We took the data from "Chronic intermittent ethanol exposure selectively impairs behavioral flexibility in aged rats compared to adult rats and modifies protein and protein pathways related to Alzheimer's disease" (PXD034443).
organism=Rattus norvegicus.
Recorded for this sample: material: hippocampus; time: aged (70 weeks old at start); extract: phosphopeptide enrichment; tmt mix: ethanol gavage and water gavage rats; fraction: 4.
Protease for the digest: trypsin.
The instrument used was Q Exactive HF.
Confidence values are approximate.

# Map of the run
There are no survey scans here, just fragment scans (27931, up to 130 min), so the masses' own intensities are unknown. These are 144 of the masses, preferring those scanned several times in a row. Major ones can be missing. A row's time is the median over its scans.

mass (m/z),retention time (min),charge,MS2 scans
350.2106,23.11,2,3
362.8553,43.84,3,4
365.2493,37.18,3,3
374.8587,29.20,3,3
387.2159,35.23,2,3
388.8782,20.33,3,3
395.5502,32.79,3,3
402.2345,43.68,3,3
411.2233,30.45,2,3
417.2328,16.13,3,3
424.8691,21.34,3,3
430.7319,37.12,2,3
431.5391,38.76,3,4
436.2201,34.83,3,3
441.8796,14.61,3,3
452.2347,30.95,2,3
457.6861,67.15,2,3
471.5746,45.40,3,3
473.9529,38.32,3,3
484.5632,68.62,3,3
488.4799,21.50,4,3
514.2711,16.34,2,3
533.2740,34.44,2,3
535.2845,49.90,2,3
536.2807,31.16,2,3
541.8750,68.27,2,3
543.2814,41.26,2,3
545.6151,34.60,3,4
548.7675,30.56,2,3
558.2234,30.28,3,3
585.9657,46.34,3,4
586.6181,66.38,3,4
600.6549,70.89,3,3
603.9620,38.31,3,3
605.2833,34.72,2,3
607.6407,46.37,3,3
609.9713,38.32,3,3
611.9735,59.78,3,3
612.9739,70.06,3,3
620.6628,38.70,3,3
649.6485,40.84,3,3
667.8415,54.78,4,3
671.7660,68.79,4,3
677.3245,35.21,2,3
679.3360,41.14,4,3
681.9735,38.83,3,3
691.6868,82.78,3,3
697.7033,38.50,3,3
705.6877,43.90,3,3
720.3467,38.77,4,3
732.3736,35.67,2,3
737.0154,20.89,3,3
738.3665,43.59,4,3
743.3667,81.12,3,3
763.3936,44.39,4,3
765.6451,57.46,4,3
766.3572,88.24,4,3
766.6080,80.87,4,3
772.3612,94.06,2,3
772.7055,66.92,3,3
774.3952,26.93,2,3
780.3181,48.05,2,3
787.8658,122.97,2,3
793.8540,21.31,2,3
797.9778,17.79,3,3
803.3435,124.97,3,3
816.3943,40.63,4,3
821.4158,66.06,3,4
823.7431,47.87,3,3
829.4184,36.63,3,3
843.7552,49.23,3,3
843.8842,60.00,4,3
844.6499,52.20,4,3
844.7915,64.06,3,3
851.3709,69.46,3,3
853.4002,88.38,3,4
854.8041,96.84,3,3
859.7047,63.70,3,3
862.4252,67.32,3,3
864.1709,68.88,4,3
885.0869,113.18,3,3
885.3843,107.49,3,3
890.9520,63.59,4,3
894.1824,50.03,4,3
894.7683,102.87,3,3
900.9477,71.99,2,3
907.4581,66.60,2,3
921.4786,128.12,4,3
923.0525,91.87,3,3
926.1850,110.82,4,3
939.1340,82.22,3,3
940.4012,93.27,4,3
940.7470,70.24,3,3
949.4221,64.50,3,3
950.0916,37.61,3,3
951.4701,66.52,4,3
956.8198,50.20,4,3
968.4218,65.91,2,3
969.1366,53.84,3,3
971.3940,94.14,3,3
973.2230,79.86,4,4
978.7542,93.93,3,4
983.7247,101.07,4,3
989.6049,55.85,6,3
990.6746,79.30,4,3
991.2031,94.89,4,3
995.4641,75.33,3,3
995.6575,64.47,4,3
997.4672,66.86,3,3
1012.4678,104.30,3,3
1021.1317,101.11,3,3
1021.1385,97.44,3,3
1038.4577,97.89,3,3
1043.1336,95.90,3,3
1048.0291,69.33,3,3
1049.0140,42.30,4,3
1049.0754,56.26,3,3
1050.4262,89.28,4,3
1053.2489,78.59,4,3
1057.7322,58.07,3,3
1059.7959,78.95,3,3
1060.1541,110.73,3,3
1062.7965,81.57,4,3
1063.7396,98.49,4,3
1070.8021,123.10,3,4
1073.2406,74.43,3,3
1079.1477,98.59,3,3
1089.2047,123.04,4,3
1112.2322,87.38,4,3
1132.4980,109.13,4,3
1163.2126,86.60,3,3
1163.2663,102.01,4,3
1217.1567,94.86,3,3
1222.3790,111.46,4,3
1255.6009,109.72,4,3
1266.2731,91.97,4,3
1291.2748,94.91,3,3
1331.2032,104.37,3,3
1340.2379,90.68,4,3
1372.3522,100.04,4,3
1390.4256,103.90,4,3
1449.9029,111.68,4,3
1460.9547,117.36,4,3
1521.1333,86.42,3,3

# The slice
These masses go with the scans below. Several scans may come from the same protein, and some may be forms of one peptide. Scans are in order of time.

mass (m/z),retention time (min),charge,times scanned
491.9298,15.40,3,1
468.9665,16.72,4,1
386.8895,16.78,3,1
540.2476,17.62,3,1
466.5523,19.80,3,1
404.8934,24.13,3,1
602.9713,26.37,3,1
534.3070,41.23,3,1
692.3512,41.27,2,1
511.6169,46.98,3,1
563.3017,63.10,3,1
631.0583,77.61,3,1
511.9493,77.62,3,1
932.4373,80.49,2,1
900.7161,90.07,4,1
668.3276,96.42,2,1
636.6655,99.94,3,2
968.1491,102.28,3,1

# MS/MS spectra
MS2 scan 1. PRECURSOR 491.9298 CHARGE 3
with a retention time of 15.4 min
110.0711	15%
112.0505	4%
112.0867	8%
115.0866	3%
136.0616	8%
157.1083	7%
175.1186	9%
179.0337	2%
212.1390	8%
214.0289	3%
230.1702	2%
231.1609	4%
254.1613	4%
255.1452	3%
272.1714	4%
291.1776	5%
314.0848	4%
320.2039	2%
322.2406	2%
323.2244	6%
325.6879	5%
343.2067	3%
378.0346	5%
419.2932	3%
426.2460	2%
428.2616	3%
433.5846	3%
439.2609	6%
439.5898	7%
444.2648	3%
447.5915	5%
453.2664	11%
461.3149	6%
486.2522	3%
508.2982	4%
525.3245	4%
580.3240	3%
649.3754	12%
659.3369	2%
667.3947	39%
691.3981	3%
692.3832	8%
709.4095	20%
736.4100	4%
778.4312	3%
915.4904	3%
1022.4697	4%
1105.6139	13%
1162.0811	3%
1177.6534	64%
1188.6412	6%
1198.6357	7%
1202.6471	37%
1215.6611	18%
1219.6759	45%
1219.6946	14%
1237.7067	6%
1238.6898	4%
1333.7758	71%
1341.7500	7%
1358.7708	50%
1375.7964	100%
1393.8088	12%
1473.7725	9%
Fragment assignments: y(1)+ (175.1186) | y(2)+ (272.1714) | y(4)+ (525.3245) | y(6)+ (709.4095) | b(1)+ (461.3149) | b(1)++ (231.1609) | y(1)-H2O+ (157.1083) | y(2)-H2O+ (254.1613) | y(2)-NH3+ (255.1452) | y(4)-NH3+ (508.2982) | y(6)-H2O+ (691.3981) | y(6)-NH3+ (692.3832) | y(7)-H3PO4+ (778.4312) | y(8)-H3PO4+ (915.4904) | b(2)-NH3++ (291.1776) | b(3)-H3PO4+ (667.3947) | b(5)-H3PO4++ (426.2460) | precursor-NH3+++ (486.2522) | precursor+ (1473.7725) | H immonium (110.0711) | R-NH3 immonium (112.0867)
Best hit: [+304.2071]-RHS[+79.9663]PSPRPR
Match confidence: 98%

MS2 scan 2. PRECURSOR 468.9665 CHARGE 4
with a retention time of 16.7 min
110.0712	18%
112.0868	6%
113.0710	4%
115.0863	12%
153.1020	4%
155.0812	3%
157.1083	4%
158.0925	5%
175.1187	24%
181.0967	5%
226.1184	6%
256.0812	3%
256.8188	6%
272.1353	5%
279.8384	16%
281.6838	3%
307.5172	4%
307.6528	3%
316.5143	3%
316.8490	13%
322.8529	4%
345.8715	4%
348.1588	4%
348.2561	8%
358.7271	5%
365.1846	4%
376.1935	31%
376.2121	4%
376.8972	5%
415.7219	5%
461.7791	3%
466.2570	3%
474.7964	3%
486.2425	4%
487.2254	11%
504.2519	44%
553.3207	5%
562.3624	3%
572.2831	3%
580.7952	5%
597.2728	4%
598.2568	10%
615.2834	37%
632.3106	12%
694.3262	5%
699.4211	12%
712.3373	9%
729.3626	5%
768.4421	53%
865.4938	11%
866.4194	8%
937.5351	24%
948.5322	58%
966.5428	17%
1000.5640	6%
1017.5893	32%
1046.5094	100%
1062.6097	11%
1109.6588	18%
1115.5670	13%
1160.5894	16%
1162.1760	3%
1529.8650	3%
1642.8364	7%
Fragment assignments: y(1)+ (175.1187) | y(3)+ (376.1935) | y(4)+ (504.2519) | y(5)+ (632.3106) | y(6)+ (729.3626) | y(6)++ (365.1846) | b(2)+ (562.3624) | b(2)++ (281.6838) | b(3)+ (699.4211) | b(4)+ (866.4194) | y(1)-H2O+ (157.1083) | y(1)-NH3+ (158.0925) | y(2)-NH3+ (272.1353) | y(4)-H2O+ (486.2425) | y(4)-NH3+ (487.2254) | y(5)-NH3+ (615.2834) | y(5)-H2O++ (307.6528) | y(6)-NH3+ (712.3373) | b(4)-H3PO4+ (768.4421) | b(5)-H3PO4+ (865.4938) | b(6)-H3PO4+ (1046.5094) | b(7)-H3PO4++ (572.2831) | internal-PQ (226.1184) | H immonium (110.0712) | R-NH3 immonium (112.0868)
Best hit: [+304.2071]-TRHS[+79.9663]PT[+79.9663]PQQSNR
Match confidence: 99%

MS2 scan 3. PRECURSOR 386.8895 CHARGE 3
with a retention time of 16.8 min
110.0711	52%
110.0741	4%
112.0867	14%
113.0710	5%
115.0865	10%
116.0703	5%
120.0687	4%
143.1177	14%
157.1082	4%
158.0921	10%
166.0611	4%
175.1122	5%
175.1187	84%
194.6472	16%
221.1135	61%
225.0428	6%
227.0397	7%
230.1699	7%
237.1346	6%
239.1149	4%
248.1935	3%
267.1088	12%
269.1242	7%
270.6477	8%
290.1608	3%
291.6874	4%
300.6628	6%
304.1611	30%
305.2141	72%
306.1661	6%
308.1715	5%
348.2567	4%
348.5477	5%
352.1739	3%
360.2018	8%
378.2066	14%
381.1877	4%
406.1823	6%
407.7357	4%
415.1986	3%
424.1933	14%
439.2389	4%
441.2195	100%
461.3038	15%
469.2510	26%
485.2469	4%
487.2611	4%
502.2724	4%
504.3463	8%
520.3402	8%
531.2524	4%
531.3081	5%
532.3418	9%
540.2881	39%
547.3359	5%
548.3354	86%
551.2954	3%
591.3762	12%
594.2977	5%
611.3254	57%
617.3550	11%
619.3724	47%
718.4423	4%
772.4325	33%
Fragment assignments: y(1)+ (175.1187) | y(2)+ (304.1611) | y(3)+ (441.2195) | y(3)++ (221.1135) | y(4)+ (540.2881) | y(4)++ (270.6477) | y(5)+ (611.3254) | y(5)++ (306.1661) | y(6)+++ (348.5477) | b(2)+ (548.3354) | b(3)+ (619.3724) | b(4)+ (718.4423) | y(1)-H2O+ (157.1082) | y(1)-NH3+ (158.0921) | y(3)-NH3+ (424.1933) | y(5)-NH3+ (594.2977) | b(2)-NH3+ (531.3081) | a(2)+ (520.3402) | a(3)+ (591.3762) | internal-VH (237.1346) | internal-HE-CO (239.1149) | internal-HE (267.1088) | internal-AVH (308.1715) | internal-K[+304.2071]A (504.3463) | H immonium (110.0711) | R-NH3 immonium (112.0867) | intact tag (305.2141)
Best hit: DK[+304.2071]AVHER
Match confidence: 98%

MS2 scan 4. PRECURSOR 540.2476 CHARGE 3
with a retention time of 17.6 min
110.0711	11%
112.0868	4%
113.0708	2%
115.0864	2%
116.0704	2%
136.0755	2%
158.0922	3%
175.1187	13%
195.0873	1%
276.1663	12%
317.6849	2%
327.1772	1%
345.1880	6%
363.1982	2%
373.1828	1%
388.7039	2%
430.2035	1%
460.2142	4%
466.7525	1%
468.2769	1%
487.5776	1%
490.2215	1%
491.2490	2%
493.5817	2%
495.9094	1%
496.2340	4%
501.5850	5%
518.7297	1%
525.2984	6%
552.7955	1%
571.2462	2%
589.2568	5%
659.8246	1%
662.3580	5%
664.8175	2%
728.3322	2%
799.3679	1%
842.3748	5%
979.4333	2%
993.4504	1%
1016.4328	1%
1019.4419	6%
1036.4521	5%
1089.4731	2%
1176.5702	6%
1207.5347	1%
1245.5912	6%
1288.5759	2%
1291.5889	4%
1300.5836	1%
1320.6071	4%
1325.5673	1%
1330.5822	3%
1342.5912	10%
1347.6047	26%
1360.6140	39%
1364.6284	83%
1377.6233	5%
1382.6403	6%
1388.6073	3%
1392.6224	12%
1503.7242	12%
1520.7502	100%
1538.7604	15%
Fragment assignments: y(1)+ (175.1187) | y(2)+ (276.1663) | b(1)+ (468.2769) | b(2)+ (525.2984) | b(3)+ (662.3580) | b(4)++ (388.7039) | b(5)++ (466.7525) | b(7)+ (1176.5702) | y(1)-NH3+ (158.0922) | y(3)-H3PO4+ (345.1880) | y(4)-H3PO4+ (460.2142) | y(5)-H3PO4+ (589.2568) | y(6)-H3PO4++ (373.1828) | y(7)-H3PO4++ (430.2035) | b(8)-H3PO4+ (1245.5912) | b(8)-H2O+ (1325.5673) | H immonium (110.0711) | R-NH3 immonium (112.0868) | Y immonium (136.0755)
Best hit: [+304.2071]-YGHNREDS[+79.9663]TR
Match confidence: 98%

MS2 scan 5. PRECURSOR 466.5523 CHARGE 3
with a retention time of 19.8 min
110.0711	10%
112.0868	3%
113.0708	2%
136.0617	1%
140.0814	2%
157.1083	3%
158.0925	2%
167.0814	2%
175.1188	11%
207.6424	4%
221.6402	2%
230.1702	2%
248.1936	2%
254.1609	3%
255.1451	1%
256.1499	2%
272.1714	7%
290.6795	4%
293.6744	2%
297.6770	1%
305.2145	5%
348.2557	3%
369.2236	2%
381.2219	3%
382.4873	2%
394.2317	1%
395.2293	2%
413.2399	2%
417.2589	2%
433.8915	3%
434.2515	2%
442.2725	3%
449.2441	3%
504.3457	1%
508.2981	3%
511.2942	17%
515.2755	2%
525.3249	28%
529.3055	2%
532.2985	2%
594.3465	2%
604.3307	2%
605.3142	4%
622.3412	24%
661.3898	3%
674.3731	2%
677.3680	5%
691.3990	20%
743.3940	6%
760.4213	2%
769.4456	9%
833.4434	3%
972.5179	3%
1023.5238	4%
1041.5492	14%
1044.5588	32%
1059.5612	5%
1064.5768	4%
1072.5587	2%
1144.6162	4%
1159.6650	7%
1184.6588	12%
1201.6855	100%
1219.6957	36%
Compared with scan 1, the neutral mass is about 76.13 Da lighter. Shared peaks include scan 1's y(1)+, y(2)+ and y(4)+.
Fragment assignments: y(1)+ (175.1188) | y(2)+ (272.1714) | y(4)+ (525.3249) | b(1)+ (442.2725) | b(1)++ (221.6402) | y(1)-H2O+ (157.1083) | y(1)-NH3+ (158.0925) | y(2)-H2O+ (254.1609) | y(2)-NH3+ (255.1451) | y(4)-NH3+ (508.2981) | y(5)-H3PO4+ (594.3465) | y(5)-H3PO4++ (297.6770) | y(6)-H3PO4+ (691.3990) | b(2)-H3PO4+ (511.2942) | b(2)-H3PO4++ (256.1499) | precursor-H3PO4+++ (433.8915) | H immonium (110.0711) | R-NH3 immonium (112.0868) | intact tag (305.2145)
Best hit: [+304.2071]-HS[+79.9663]PS[+79.9663]PRPR
Match confidence: 99%

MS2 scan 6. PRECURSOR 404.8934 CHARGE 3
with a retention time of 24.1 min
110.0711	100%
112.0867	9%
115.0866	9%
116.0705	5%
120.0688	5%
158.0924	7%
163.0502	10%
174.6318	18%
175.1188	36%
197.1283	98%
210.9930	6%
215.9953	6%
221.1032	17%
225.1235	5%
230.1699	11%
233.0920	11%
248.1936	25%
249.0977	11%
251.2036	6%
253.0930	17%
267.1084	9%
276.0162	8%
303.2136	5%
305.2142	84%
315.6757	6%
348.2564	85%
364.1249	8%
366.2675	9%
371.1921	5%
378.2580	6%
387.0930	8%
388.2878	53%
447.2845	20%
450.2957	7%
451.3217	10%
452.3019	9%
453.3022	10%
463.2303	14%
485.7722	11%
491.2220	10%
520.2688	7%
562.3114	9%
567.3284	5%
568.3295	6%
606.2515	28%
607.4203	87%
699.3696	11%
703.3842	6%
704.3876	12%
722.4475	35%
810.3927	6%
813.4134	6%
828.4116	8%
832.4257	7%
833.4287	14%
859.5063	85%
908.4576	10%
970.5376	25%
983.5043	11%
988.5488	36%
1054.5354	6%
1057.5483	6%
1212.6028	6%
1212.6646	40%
Fragment assignments: none
Best hit: unidentified

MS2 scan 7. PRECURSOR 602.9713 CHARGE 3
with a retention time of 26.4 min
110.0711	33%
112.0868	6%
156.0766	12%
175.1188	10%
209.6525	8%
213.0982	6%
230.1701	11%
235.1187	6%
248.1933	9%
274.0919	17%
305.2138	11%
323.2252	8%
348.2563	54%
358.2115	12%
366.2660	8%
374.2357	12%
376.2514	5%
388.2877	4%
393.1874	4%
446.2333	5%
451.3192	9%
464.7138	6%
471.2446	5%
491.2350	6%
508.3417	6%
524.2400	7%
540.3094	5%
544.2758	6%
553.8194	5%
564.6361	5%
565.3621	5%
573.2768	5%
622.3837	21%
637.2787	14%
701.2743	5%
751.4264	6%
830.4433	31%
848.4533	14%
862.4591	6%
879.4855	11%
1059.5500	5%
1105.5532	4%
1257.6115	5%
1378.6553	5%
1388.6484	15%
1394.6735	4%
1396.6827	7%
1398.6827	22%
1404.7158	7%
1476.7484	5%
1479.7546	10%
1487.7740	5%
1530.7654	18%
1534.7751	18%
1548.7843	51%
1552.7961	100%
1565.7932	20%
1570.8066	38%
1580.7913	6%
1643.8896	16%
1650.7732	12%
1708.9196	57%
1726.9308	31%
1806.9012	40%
Fragment assignments: y(1)+ (451.3192) | y(2)+ (508.3417) | y(3)+ (565.3621) | y(4)+ (622.3837) | y(5)+ (751.4264) | y(6)+ (879.4855) | b(1)+ (376.2514) | b(5)++ (464.7138) | y(6)-NH3+ (862.4591) | b(4)-H3PO4++ (358.2115) | b(5)-H3PO4+ (830.4433) | b(7)-H3PO4++ (544.2758) | a(1)+ (348.2563) | precursor+ (1806.9012) | R-NH3 immonium (112.0868) | intact tag (305.2138)
Best hit: [+304.2071]-ARNS[+79.9663]DQEGGGK[+304.2071]
Match confidence: 99%

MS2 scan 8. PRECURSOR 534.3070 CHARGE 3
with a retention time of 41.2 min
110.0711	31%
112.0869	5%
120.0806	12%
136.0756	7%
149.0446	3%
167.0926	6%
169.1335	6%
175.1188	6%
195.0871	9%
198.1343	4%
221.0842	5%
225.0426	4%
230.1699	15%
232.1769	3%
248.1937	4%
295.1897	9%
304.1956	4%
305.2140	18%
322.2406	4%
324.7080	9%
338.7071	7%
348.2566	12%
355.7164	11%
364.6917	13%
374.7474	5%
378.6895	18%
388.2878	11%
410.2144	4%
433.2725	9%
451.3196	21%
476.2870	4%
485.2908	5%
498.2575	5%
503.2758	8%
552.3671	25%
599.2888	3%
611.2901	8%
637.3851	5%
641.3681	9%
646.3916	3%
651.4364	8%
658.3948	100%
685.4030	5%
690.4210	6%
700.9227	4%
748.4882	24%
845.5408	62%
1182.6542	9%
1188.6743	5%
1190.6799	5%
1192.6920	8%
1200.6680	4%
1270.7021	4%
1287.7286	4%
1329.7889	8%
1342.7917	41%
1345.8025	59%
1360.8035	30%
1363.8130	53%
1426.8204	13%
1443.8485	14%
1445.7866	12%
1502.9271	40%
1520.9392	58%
Fragment assignments: y(1)+ (451.3196) | y(2)+ (552.3671) | y(3)+ (651.4364) | y(4)+ (748.4882) | y(4)++ (374.7474) | y(5)+ (845.5408) | b(1)+ (433.2725) | b(2)++ (295.1897) | b(3)++ (378.6895) | y(6)-NH3++ (498.2575) | b(3)-H3PO4+ (658.3948) | b(6)-H3PO4++ (476.2870) | R-NH3 immonium (112.0869) | intact tag (305.2140)
Best hit: [+304.2071]-QRS[+79.9663]PPVTK[+304.2071]
Match confidence: 99%

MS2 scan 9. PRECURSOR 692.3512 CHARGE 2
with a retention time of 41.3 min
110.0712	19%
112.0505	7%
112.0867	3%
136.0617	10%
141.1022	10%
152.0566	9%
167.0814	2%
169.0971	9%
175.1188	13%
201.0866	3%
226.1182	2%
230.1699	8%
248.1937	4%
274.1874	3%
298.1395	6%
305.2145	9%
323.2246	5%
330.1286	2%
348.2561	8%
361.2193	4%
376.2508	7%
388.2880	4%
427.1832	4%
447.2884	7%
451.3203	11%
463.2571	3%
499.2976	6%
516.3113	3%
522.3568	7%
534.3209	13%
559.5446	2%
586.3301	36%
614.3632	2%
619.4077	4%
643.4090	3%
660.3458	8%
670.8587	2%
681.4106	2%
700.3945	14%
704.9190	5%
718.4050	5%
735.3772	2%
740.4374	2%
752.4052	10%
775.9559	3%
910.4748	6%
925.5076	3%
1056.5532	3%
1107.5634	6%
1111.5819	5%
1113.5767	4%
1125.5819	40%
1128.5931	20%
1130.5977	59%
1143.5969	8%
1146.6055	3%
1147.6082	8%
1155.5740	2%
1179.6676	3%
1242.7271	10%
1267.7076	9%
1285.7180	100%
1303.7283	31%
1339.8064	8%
Fragment assignments: y(1)+ (175.1188) | y(2)+ (274.1874) | y(3)+ (361.2193) | y(5)+ (586.3301) | b(1)+ (376.2508) | b(2)+ (447.2884) | b(3)+ (534.3209) | y(7)-H3PO4+ (752.4052) | y(9)-H3PO4+ (910.4748) | b(3)-H2O+ (516.3113) | b(5)-H3PO4+ (700.3945) | b(7)-H3PO4+ (925.5076) | a(1)+ (348.2561) | R-NH3 immonium (112.0867) | intact tag (305.2145)
Best hit: [+304.2071]-AASPS[+79.9663]PQSVR
Match confidence: 99%

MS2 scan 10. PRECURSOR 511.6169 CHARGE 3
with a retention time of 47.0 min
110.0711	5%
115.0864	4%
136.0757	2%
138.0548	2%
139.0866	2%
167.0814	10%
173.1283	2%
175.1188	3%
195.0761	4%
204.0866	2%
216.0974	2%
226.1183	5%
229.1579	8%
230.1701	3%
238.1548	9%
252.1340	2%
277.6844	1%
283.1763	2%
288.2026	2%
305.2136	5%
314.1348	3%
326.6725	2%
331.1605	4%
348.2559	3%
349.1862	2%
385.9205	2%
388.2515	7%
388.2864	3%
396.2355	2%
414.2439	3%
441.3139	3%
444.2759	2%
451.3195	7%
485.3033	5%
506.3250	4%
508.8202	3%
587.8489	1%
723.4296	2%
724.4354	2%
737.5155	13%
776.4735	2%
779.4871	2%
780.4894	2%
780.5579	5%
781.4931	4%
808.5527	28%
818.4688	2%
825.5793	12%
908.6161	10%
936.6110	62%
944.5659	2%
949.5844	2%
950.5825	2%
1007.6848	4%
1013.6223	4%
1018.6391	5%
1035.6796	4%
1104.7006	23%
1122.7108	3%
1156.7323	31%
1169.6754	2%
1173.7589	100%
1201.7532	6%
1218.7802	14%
Fragment assignments: y(3)+ (331.1605) | b(1)+ (737.5155) | b(2)+ (808.5527) | b(3)+ (936.6110) | b(4)+ (1035.6796) | y(2)-H2O+ (216.0974) | y(3)-NH3+ (314.1348) | b(5)-H3PO4+ (1104.7006) | b(6)-H3PO4+ (1201.7532) | a(2)+ (780.5579) | a(3)+ (908.6161) | a(4)+ (1007.6848) | intact tag (305.2136)
Best hit: [+304.2071]-K[+304.2071]AQVS[+79.9663]PQS
Match confidence: 75%

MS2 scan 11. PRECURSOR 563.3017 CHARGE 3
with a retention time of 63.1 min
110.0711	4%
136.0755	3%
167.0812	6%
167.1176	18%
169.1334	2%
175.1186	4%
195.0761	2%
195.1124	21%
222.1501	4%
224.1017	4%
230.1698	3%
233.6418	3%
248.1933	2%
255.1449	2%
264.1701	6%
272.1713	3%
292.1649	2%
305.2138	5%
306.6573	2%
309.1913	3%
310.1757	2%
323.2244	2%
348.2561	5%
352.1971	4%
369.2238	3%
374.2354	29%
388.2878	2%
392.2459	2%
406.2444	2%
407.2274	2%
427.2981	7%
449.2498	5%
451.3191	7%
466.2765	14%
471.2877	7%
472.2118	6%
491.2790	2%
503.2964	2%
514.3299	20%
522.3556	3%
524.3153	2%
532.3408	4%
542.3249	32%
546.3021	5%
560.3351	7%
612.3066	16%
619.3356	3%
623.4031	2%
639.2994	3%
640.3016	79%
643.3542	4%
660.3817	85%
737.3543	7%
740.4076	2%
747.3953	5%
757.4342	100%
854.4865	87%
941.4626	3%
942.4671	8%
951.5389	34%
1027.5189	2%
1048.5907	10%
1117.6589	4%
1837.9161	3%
Fragment assignments: y(1)+ (175.1186) | y(2)+ (272.1713) | y(3)+ (369.2238) | y(4)+ (466.2765) | y(4)++ (233.6418) | y(6)+ (660.3817) | y(7)+ (757.4342) | y(8)+ (854.4865) | y(9)+ (951.5389) | y(10)+ (1048.5907) | b(1)+ (472.2118) | b(3)+ (640.3016) | b(4)+ (737.3543) | y(2)-NH3+ (255.1449) | y(3)-NH3+ (352.1971) | y(4)-NH3+ (449.2498) | y(5)-NH3+ (546.3021) | y(6)-NH3+ (643.3542) | y(7)-NH3+ (740.4076) | b(2)-H3PO4+ (471.2877) | b(3)-H3PO4+ (542.3249) | a(3)+ (612.3066) | internal-PP-CO (167.1176) | internal-PP (195.1124) | internal-PPP (292.1649) | intact tag (305.2138)
Best hit: [+304.2071]-S[+79.9663]PAPPPPPPPPPR
Match confidence: 99%

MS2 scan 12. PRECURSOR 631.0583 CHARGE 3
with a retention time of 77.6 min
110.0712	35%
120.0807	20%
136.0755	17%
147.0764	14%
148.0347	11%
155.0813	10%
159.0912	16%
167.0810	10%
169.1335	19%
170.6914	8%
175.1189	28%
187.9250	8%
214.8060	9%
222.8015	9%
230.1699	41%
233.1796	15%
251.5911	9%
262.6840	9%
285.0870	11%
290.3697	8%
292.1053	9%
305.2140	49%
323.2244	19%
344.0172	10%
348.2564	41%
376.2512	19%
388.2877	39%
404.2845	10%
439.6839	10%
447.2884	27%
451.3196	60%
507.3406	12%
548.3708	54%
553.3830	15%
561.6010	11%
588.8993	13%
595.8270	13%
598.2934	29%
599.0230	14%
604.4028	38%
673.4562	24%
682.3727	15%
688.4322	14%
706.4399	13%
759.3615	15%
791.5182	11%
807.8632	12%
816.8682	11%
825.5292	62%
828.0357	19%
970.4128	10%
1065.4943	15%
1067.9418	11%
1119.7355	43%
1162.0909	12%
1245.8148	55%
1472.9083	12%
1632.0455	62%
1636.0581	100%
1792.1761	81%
Fragment assignments: y(1)+ (451.3196) | y(2)+ (548.3708) | b(1)+ (376.2512) | b(2)+ (447.2884) | b(4)+ (673.4562) | b(5)++ (553.3830) | b(6)++ (588.8993) | y(4)-H3PO4+ (688.4322) | b(7)-H3PO4+ (1245.8148) | a(1)+ (348.2564) | intact tag (305.2140)
Best hit: [+304.2071]-AALLK[+304.2071]AS[+79.9663]PK[+304.2071]
Match confidence: 99%

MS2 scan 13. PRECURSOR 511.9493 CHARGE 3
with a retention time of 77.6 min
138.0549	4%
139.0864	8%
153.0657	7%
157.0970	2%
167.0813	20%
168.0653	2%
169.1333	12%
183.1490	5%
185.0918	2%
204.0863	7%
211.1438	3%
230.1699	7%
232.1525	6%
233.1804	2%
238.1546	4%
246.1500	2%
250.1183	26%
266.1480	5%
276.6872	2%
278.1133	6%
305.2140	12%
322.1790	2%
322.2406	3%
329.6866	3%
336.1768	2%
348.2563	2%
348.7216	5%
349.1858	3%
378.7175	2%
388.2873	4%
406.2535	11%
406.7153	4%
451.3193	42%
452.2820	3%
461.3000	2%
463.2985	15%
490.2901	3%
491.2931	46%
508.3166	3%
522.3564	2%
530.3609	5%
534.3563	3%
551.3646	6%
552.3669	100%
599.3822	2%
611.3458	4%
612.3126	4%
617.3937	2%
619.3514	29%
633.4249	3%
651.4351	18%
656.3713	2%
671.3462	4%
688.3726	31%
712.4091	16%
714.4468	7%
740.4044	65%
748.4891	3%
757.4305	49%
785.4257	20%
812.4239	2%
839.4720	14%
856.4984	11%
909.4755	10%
Fragment assignments: y(1)+ (451.3193) | y(2)+ (552.3669) | y(2)++ (276.6872) | y(3)+ (651.4351) | y(4)+ (748.4891) | b(1)+ (491.2931) | b(2)+ (619.3514) | y(2)-H2O+ (534.3563) | y(3)-H2O+ (633.4249) | b(3)-H3PO4+ (688.3726) | b(4)-H3PO4+ (785.4257) | a(1)+ (463.2985) | intact tag (305.2140)
Best hit: [+304.2071]-WQS[+79.9663]PVTK[+304.2071]
Match confidence: 99%

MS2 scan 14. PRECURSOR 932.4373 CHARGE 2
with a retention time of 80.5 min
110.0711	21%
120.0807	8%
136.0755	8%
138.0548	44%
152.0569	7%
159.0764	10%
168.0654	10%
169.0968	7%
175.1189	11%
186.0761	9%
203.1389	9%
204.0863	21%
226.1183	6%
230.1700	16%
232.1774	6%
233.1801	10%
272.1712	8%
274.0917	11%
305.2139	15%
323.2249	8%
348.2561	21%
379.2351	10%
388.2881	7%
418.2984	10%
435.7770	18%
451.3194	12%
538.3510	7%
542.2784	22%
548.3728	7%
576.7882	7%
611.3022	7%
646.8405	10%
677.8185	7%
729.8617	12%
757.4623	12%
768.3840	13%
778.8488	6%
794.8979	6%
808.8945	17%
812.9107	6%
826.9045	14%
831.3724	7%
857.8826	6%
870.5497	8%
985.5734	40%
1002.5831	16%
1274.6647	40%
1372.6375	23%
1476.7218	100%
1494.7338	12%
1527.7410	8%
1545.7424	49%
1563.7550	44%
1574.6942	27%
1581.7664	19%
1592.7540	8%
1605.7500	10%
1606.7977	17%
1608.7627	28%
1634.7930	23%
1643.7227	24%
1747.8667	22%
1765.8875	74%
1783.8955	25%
Fragment assignments: y(2)+ (203.1389) | b(1)+ (418.2984) | b(9)+ (1372.6375) | b(11)+ (1574.6942) | b(12)++ (831.3724) | b(4)-H3PO4+ (757.4623) | b(5)-H3PO4+ (870.5497) | b(6)-H3PO4+ (985.5734) | b(7)-H2O++ (576.7882) | b(9)-H3PO4+ (1274.6647) | b(9)-H2O++ (677.8185) | b(11)-H3PO4+ (1476.7218) | b(11)-H2O++ (778.8488) | b(12)-H3PO4+ (1563.7550) | b(12)-H2O+ (1643.7227) | b(13)-H3PO4+ (1634.7930) | b(13)-H2O++ (857.8826) | intact tag (305.2139)
Best hit: [+304.2071]-LRNS[+79.9663]LDSSDSDSAL
Match confidence: 99%

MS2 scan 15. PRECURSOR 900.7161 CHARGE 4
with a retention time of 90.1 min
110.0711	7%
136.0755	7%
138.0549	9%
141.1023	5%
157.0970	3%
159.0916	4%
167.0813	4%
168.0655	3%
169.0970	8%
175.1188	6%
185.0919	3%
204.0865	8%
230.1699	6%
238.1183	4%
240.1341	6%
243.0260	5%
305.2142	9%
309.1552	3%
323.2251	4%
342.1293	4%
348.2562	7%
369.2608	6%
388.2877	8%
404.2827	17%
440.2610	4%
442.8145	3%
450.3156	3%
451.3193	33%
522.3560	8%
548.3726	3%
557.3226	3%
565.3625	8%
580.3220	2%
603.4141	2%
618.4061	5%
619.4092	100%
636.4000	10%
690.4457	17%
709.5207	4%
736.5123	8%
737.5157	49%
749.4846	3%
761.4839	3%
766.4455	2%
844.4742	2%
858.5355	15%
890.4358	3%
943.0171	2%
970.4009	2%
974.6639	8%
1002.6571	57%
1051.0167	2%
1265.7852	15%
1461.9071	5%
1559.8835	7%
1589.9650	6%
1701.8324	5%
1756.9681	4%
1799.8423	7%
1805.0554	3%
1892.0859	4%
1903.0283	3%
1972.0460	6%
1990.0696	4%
Fragment assignments: y(1)+ (451.3193) | y(2)+ (522.3560) | y(3)+ (619.4092) | y(4)+ (690.4457) | y(5)+ (761.4839) | y(6)+ (858.5355) | b(1)+ (737.5157) | b(1)++ (369.2608) | b(4)+ (1002.6571) | b(9)+ (1559.8835) | b(10)++ (844.4742) | b(12)+ (1903.0283) | b(13)+ (1990.0696) | y(8)-H3PO4++ (557.3226) | b(7)-H3PO4+ (1265.7852) | b(9)-H3PO4+ (1461.9071) | b(10)-H3PO4+ (1589.9650) | b(11)-H2O+ (1756.9681) | b(12)-H3PO4+ (1805.0554) | b(12)-H2O++ (943.0171) | b(13)-H3PO4+ (1892.0859) | b(13)-H2O+ (1972.0460) | a(1)+ (709.5207) | a(4)+ (974.6639) | internal-PA-CO (141.1023) | internal-SP-CO (157.0970) | internal-SP-H2O (167.0813) | internal-PA (169.0970) | internal-SP (185.0919) | internal-PAA (240.1341) | W immonium (159.0916) | intact tag (305.2142)
Best hit: [+304.2071]-K[+304.2071]PPAPPS[+79.9663]PVQSQSPSTNWS[+79.9663]PAAPAK[+304.2071]
Match confidence: 90%

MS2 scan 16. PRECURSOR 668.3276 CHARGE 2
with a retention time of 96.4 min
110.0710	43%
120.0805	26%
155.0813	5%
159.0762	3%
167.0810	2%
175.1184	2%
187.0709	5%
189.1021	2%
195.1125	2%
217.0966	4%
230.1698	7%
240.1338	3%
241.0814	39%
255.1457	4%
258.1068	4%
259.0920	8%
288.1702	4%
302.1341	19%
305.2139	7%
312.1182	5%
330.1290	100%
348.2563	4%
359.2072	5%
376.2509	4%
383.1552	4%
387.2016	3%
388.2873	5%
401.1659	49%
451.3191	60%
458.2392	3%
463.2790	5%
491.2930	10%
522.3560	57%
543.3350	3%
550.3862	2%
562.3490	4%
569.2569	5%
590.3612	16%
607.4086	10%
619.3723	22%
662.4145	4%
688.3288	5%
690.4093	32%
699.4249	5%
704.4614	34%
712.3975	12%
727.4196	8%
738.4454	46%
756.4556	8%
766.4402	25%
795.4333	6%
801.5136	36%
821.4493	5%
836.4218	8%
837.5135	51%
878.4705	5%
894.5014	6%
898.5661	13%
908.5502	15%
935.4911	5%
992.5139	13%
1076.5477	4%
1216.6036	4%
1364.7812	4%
Fragment assignments: y(1)+ (451.3191) | y(2)+ (522.3560) | y(4)+ (836.4218) | y(5)+ (935.4911) | b(2)+ (259.0920) | b(3)+ (330.1290) | b(4)+ (401.1659) | y(4)-H3PO4+ (738.4454) | y(5)-H3PO4+ (837.5135) | y(6)-H3PO4+ (908.5502) | b(2)-H2O+ (241.0814) | b(3)-H2O+ (312.1182) | b(4)-H2O+ (383.1552) | b(6)-H3PO4+ (569.2569) | a(3)+ (302.1341) | internal-DA-CO (159.0762) | internal-DA (187.0709) | internal-DAA (258.1068) | F immonium (120.0805) | intact tag (305.2139)
Best hit: [+42.0106]-TDAAVS[+79.9663]FAK[+304.2071]
Match confidence: 99%

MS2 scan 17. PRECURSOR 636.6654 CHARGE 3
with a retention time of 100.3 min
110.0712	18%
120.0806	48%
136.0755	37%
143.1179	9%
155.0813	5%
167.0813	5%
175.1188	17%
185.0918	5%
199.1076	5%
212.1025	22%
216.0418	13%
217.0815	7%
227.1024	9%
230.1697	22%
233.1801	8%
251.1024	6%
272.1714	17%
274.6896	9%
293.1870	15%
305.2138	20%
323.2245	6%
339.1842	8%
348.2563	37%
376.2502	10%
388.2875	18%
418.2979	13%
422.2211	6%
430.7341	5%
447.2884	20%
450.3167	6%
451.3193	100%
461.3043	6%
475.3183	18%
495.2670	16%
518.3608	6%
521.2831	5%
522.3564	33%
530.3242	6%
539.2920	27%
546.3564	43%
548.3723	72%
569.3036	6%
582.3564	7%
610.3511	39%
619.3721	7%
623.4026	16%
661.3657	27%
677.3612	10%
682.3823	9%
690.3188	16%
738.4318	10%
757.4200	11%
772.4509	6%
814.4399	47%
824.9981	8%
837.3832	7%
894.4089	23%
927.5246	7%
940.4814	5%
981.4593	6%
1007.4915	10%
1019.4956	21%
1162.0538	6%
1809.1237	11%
Fragment assignments: y(1)+ (451.3193) | y(2)+ (522.3564) | y(3)+ (623.4026) | y(4)+ (738.4318) | y(5)+ (981.4593) | b(1)+ (376.2502) | b(2)+ (447.2884) | b(3)+ (610.3511) | b(4)+ (757.4200) | b(5)+ (814.4399) | b(6)+ (927.5246) | a(1)+ (348.2563) | a(3)+ (582.3564) | F immonium (120.0806) | Y immonium (136.0755) | Y(ph) immonium (216.0418) | intact tag (305.2138)
Best hit: [+304.2071]-AAYFGIY[+79.9663]DTAK[+304.2071]
Match confidence: 98%

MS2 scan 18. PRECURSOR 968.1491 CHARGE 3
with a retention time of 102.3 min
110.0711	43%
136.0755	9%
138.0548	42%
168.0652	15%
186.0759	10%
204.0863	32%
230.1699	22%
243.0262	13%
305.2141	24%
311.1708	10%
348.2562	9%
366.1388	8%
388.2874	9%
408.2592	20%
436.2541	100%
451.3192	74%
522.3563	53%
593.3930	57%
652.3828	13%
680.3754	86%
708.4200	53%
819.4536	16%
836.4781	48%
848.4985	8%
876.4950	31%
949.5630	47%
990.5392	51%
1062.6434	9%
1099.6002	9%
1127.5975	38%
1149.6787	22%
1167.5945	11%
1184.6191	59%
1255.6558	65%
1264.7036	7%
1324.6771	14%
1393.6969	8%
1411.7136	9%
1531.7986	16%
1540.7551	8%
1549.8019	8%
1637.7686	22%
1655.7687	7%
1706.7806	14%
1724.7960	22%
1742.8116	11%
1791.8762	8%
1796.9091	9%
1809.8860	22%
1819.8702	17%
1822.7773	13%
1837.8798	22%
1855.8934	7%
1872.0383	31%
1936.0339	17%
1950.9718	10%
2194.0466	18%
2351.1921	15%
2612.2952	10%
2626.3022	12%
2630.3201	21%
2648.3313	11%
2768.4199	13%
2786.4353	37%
Fragment assignments: y(1)+ (451.3192) | y(2)+ (522.3563) | y(3)+ (593.3930) | y(4)+ (708.4200) | y(5)+ (836.4781) | y(6)+ (949.5630) | y(7)+ (1062.6434) | y(8)+ (1149.6787) | y(9)+ (1264.7036) | b(1)+ (436.2541) | b(3)+ (680.3754) | b(5)+ (876.4950) | b(6)+ (990.5392) | b(7)+ (1127.5975) | b(8)+ (1184.6191) | b(9)+ (1255.6558) | y(5)-NH3+ (819.4536) | y(12)-H3PO4+ (1549.8019) | b(8)-NH3+ (1167.5945) | b(10)-H2O+ (1324.6771) | b(11)-H3PO4+ (1411.7136) | b(12)-H3PO4+ (1540.7551) | b(13)-H3PO4+ (1655.7687) | b(14)-H3PO4+ (1742.8116) | b(14)-H2O+ (1822.7773) | b(15)-H3PO4+ (1855.8934) | a(1)+ (408.2592) | a(3)+ (652.3828) | a(5)+ (848.4985) | a(7)+ (1099.6002) | internal-PVN (311.1708) | H immonium (110.0711) | intact tag (305.2141)
Best hit: [+304.2071]-MPFPVNHGASS[+79.9663]EDSLLQDAAK[+304.2071]
Match confidence: 65%
Alternative assignments: [+304.2071]-MPFPVNHGAS[+79.9663]SEDSLLQDAAK[+304.2071], probability 30%
Too few site-determining ions to place the modification firmly.

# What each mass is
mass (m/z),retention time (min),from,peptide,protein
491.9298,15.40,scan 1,[+304.2071]-RHS[+79.9663]PSPRPR,Srrm1
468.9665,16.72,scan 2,[+304.2071]-TRHS[+79.9663]PT[+79.9663]PQQSNR,Srrm1
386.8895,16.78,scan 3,DK[+304.2071]AVHER,Slc6a11
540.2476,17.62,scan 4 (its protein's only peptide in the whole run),[+304.2071]-YGHNREDS[+79.9663]TR,Lmbrd2 (rests on one peptide)
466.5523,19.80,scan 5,[+304.2071]-HS[+79.9663]PS[+79.9663]PRPR,Srrm1
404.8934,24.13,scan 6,unknown,-
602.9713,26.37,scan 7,[+304.2071]-ARNS[+79.9663]DQEGGGK[+304.2071],Srrm1
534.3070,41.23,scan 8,[+304.2071]-QRS[+79.9663]PPVTK[+304.2071],Srrm1
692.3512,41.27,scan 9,[+304.2071]-AASPS[+79.9663]PQSVR,Srrm1
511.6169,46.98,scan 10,[+304.2071]-K[+304.2071]AQVS[+79.9663]PQS (uncertain),"Srrm1, if the peptide is right"
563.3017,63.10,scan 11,[+304.2071]-S[+79.9663]PAPPPPPPPPPR,Srrm1
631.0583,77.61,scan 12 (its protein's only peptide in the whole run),[+304.2071]-AALLK[+304.2071]AS[+79.9663]PK[+304.2071],Rpl14 (rests on one peptide)
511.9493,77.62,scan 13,[+304.2071]-WQS[+79.9663]PVTK[+304.2071],Srrm1
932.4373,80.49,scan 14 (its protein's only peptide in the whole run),[+304.2071]-LRNS[+79.9663]LDSSDSDSAL,Ag2 (rests on one peptide)
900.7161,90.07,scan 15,[+304.2071]-K[+304.2071]PPAPPS[+79.9663]PVQSQSPSTNWS[+79.9663]PAAPAK[+304.2071],Srrm1
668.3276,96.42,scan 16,[+42.0106]-TDAAVS[+79.9663]FAK[+304.2071],Slc25a5
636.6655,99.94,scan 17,[+304.2071]-AAYFGIY[+79.9663]DTAK[+304.2071],Slc25a5
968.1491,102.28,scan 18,[+304.2071]-MPFPVNHGASS[+79.9663]EDSLLQDAAK[+304.2071] (site uncertain),Uchl1

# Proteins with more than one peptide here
- Scans 1, 2, 5, 7, 8, 9, 11, 13 and 15: 9 peptides of Serine and arginine repetitive matrix 1 (Srrm1, F7FND9). These scans cover residues 409-420, 548-554, 574-586, 661-668, 699-707, 753-762, 780-804 and 816-826 of its 922 residues. Scan 10 may belong here too.
- Scans 16 and 17: 2 peptides of ADP/ATP translocase 2 (Slc25a5, Q09073). These scans cover residues 2-10 and 189-199 of its 298 residues.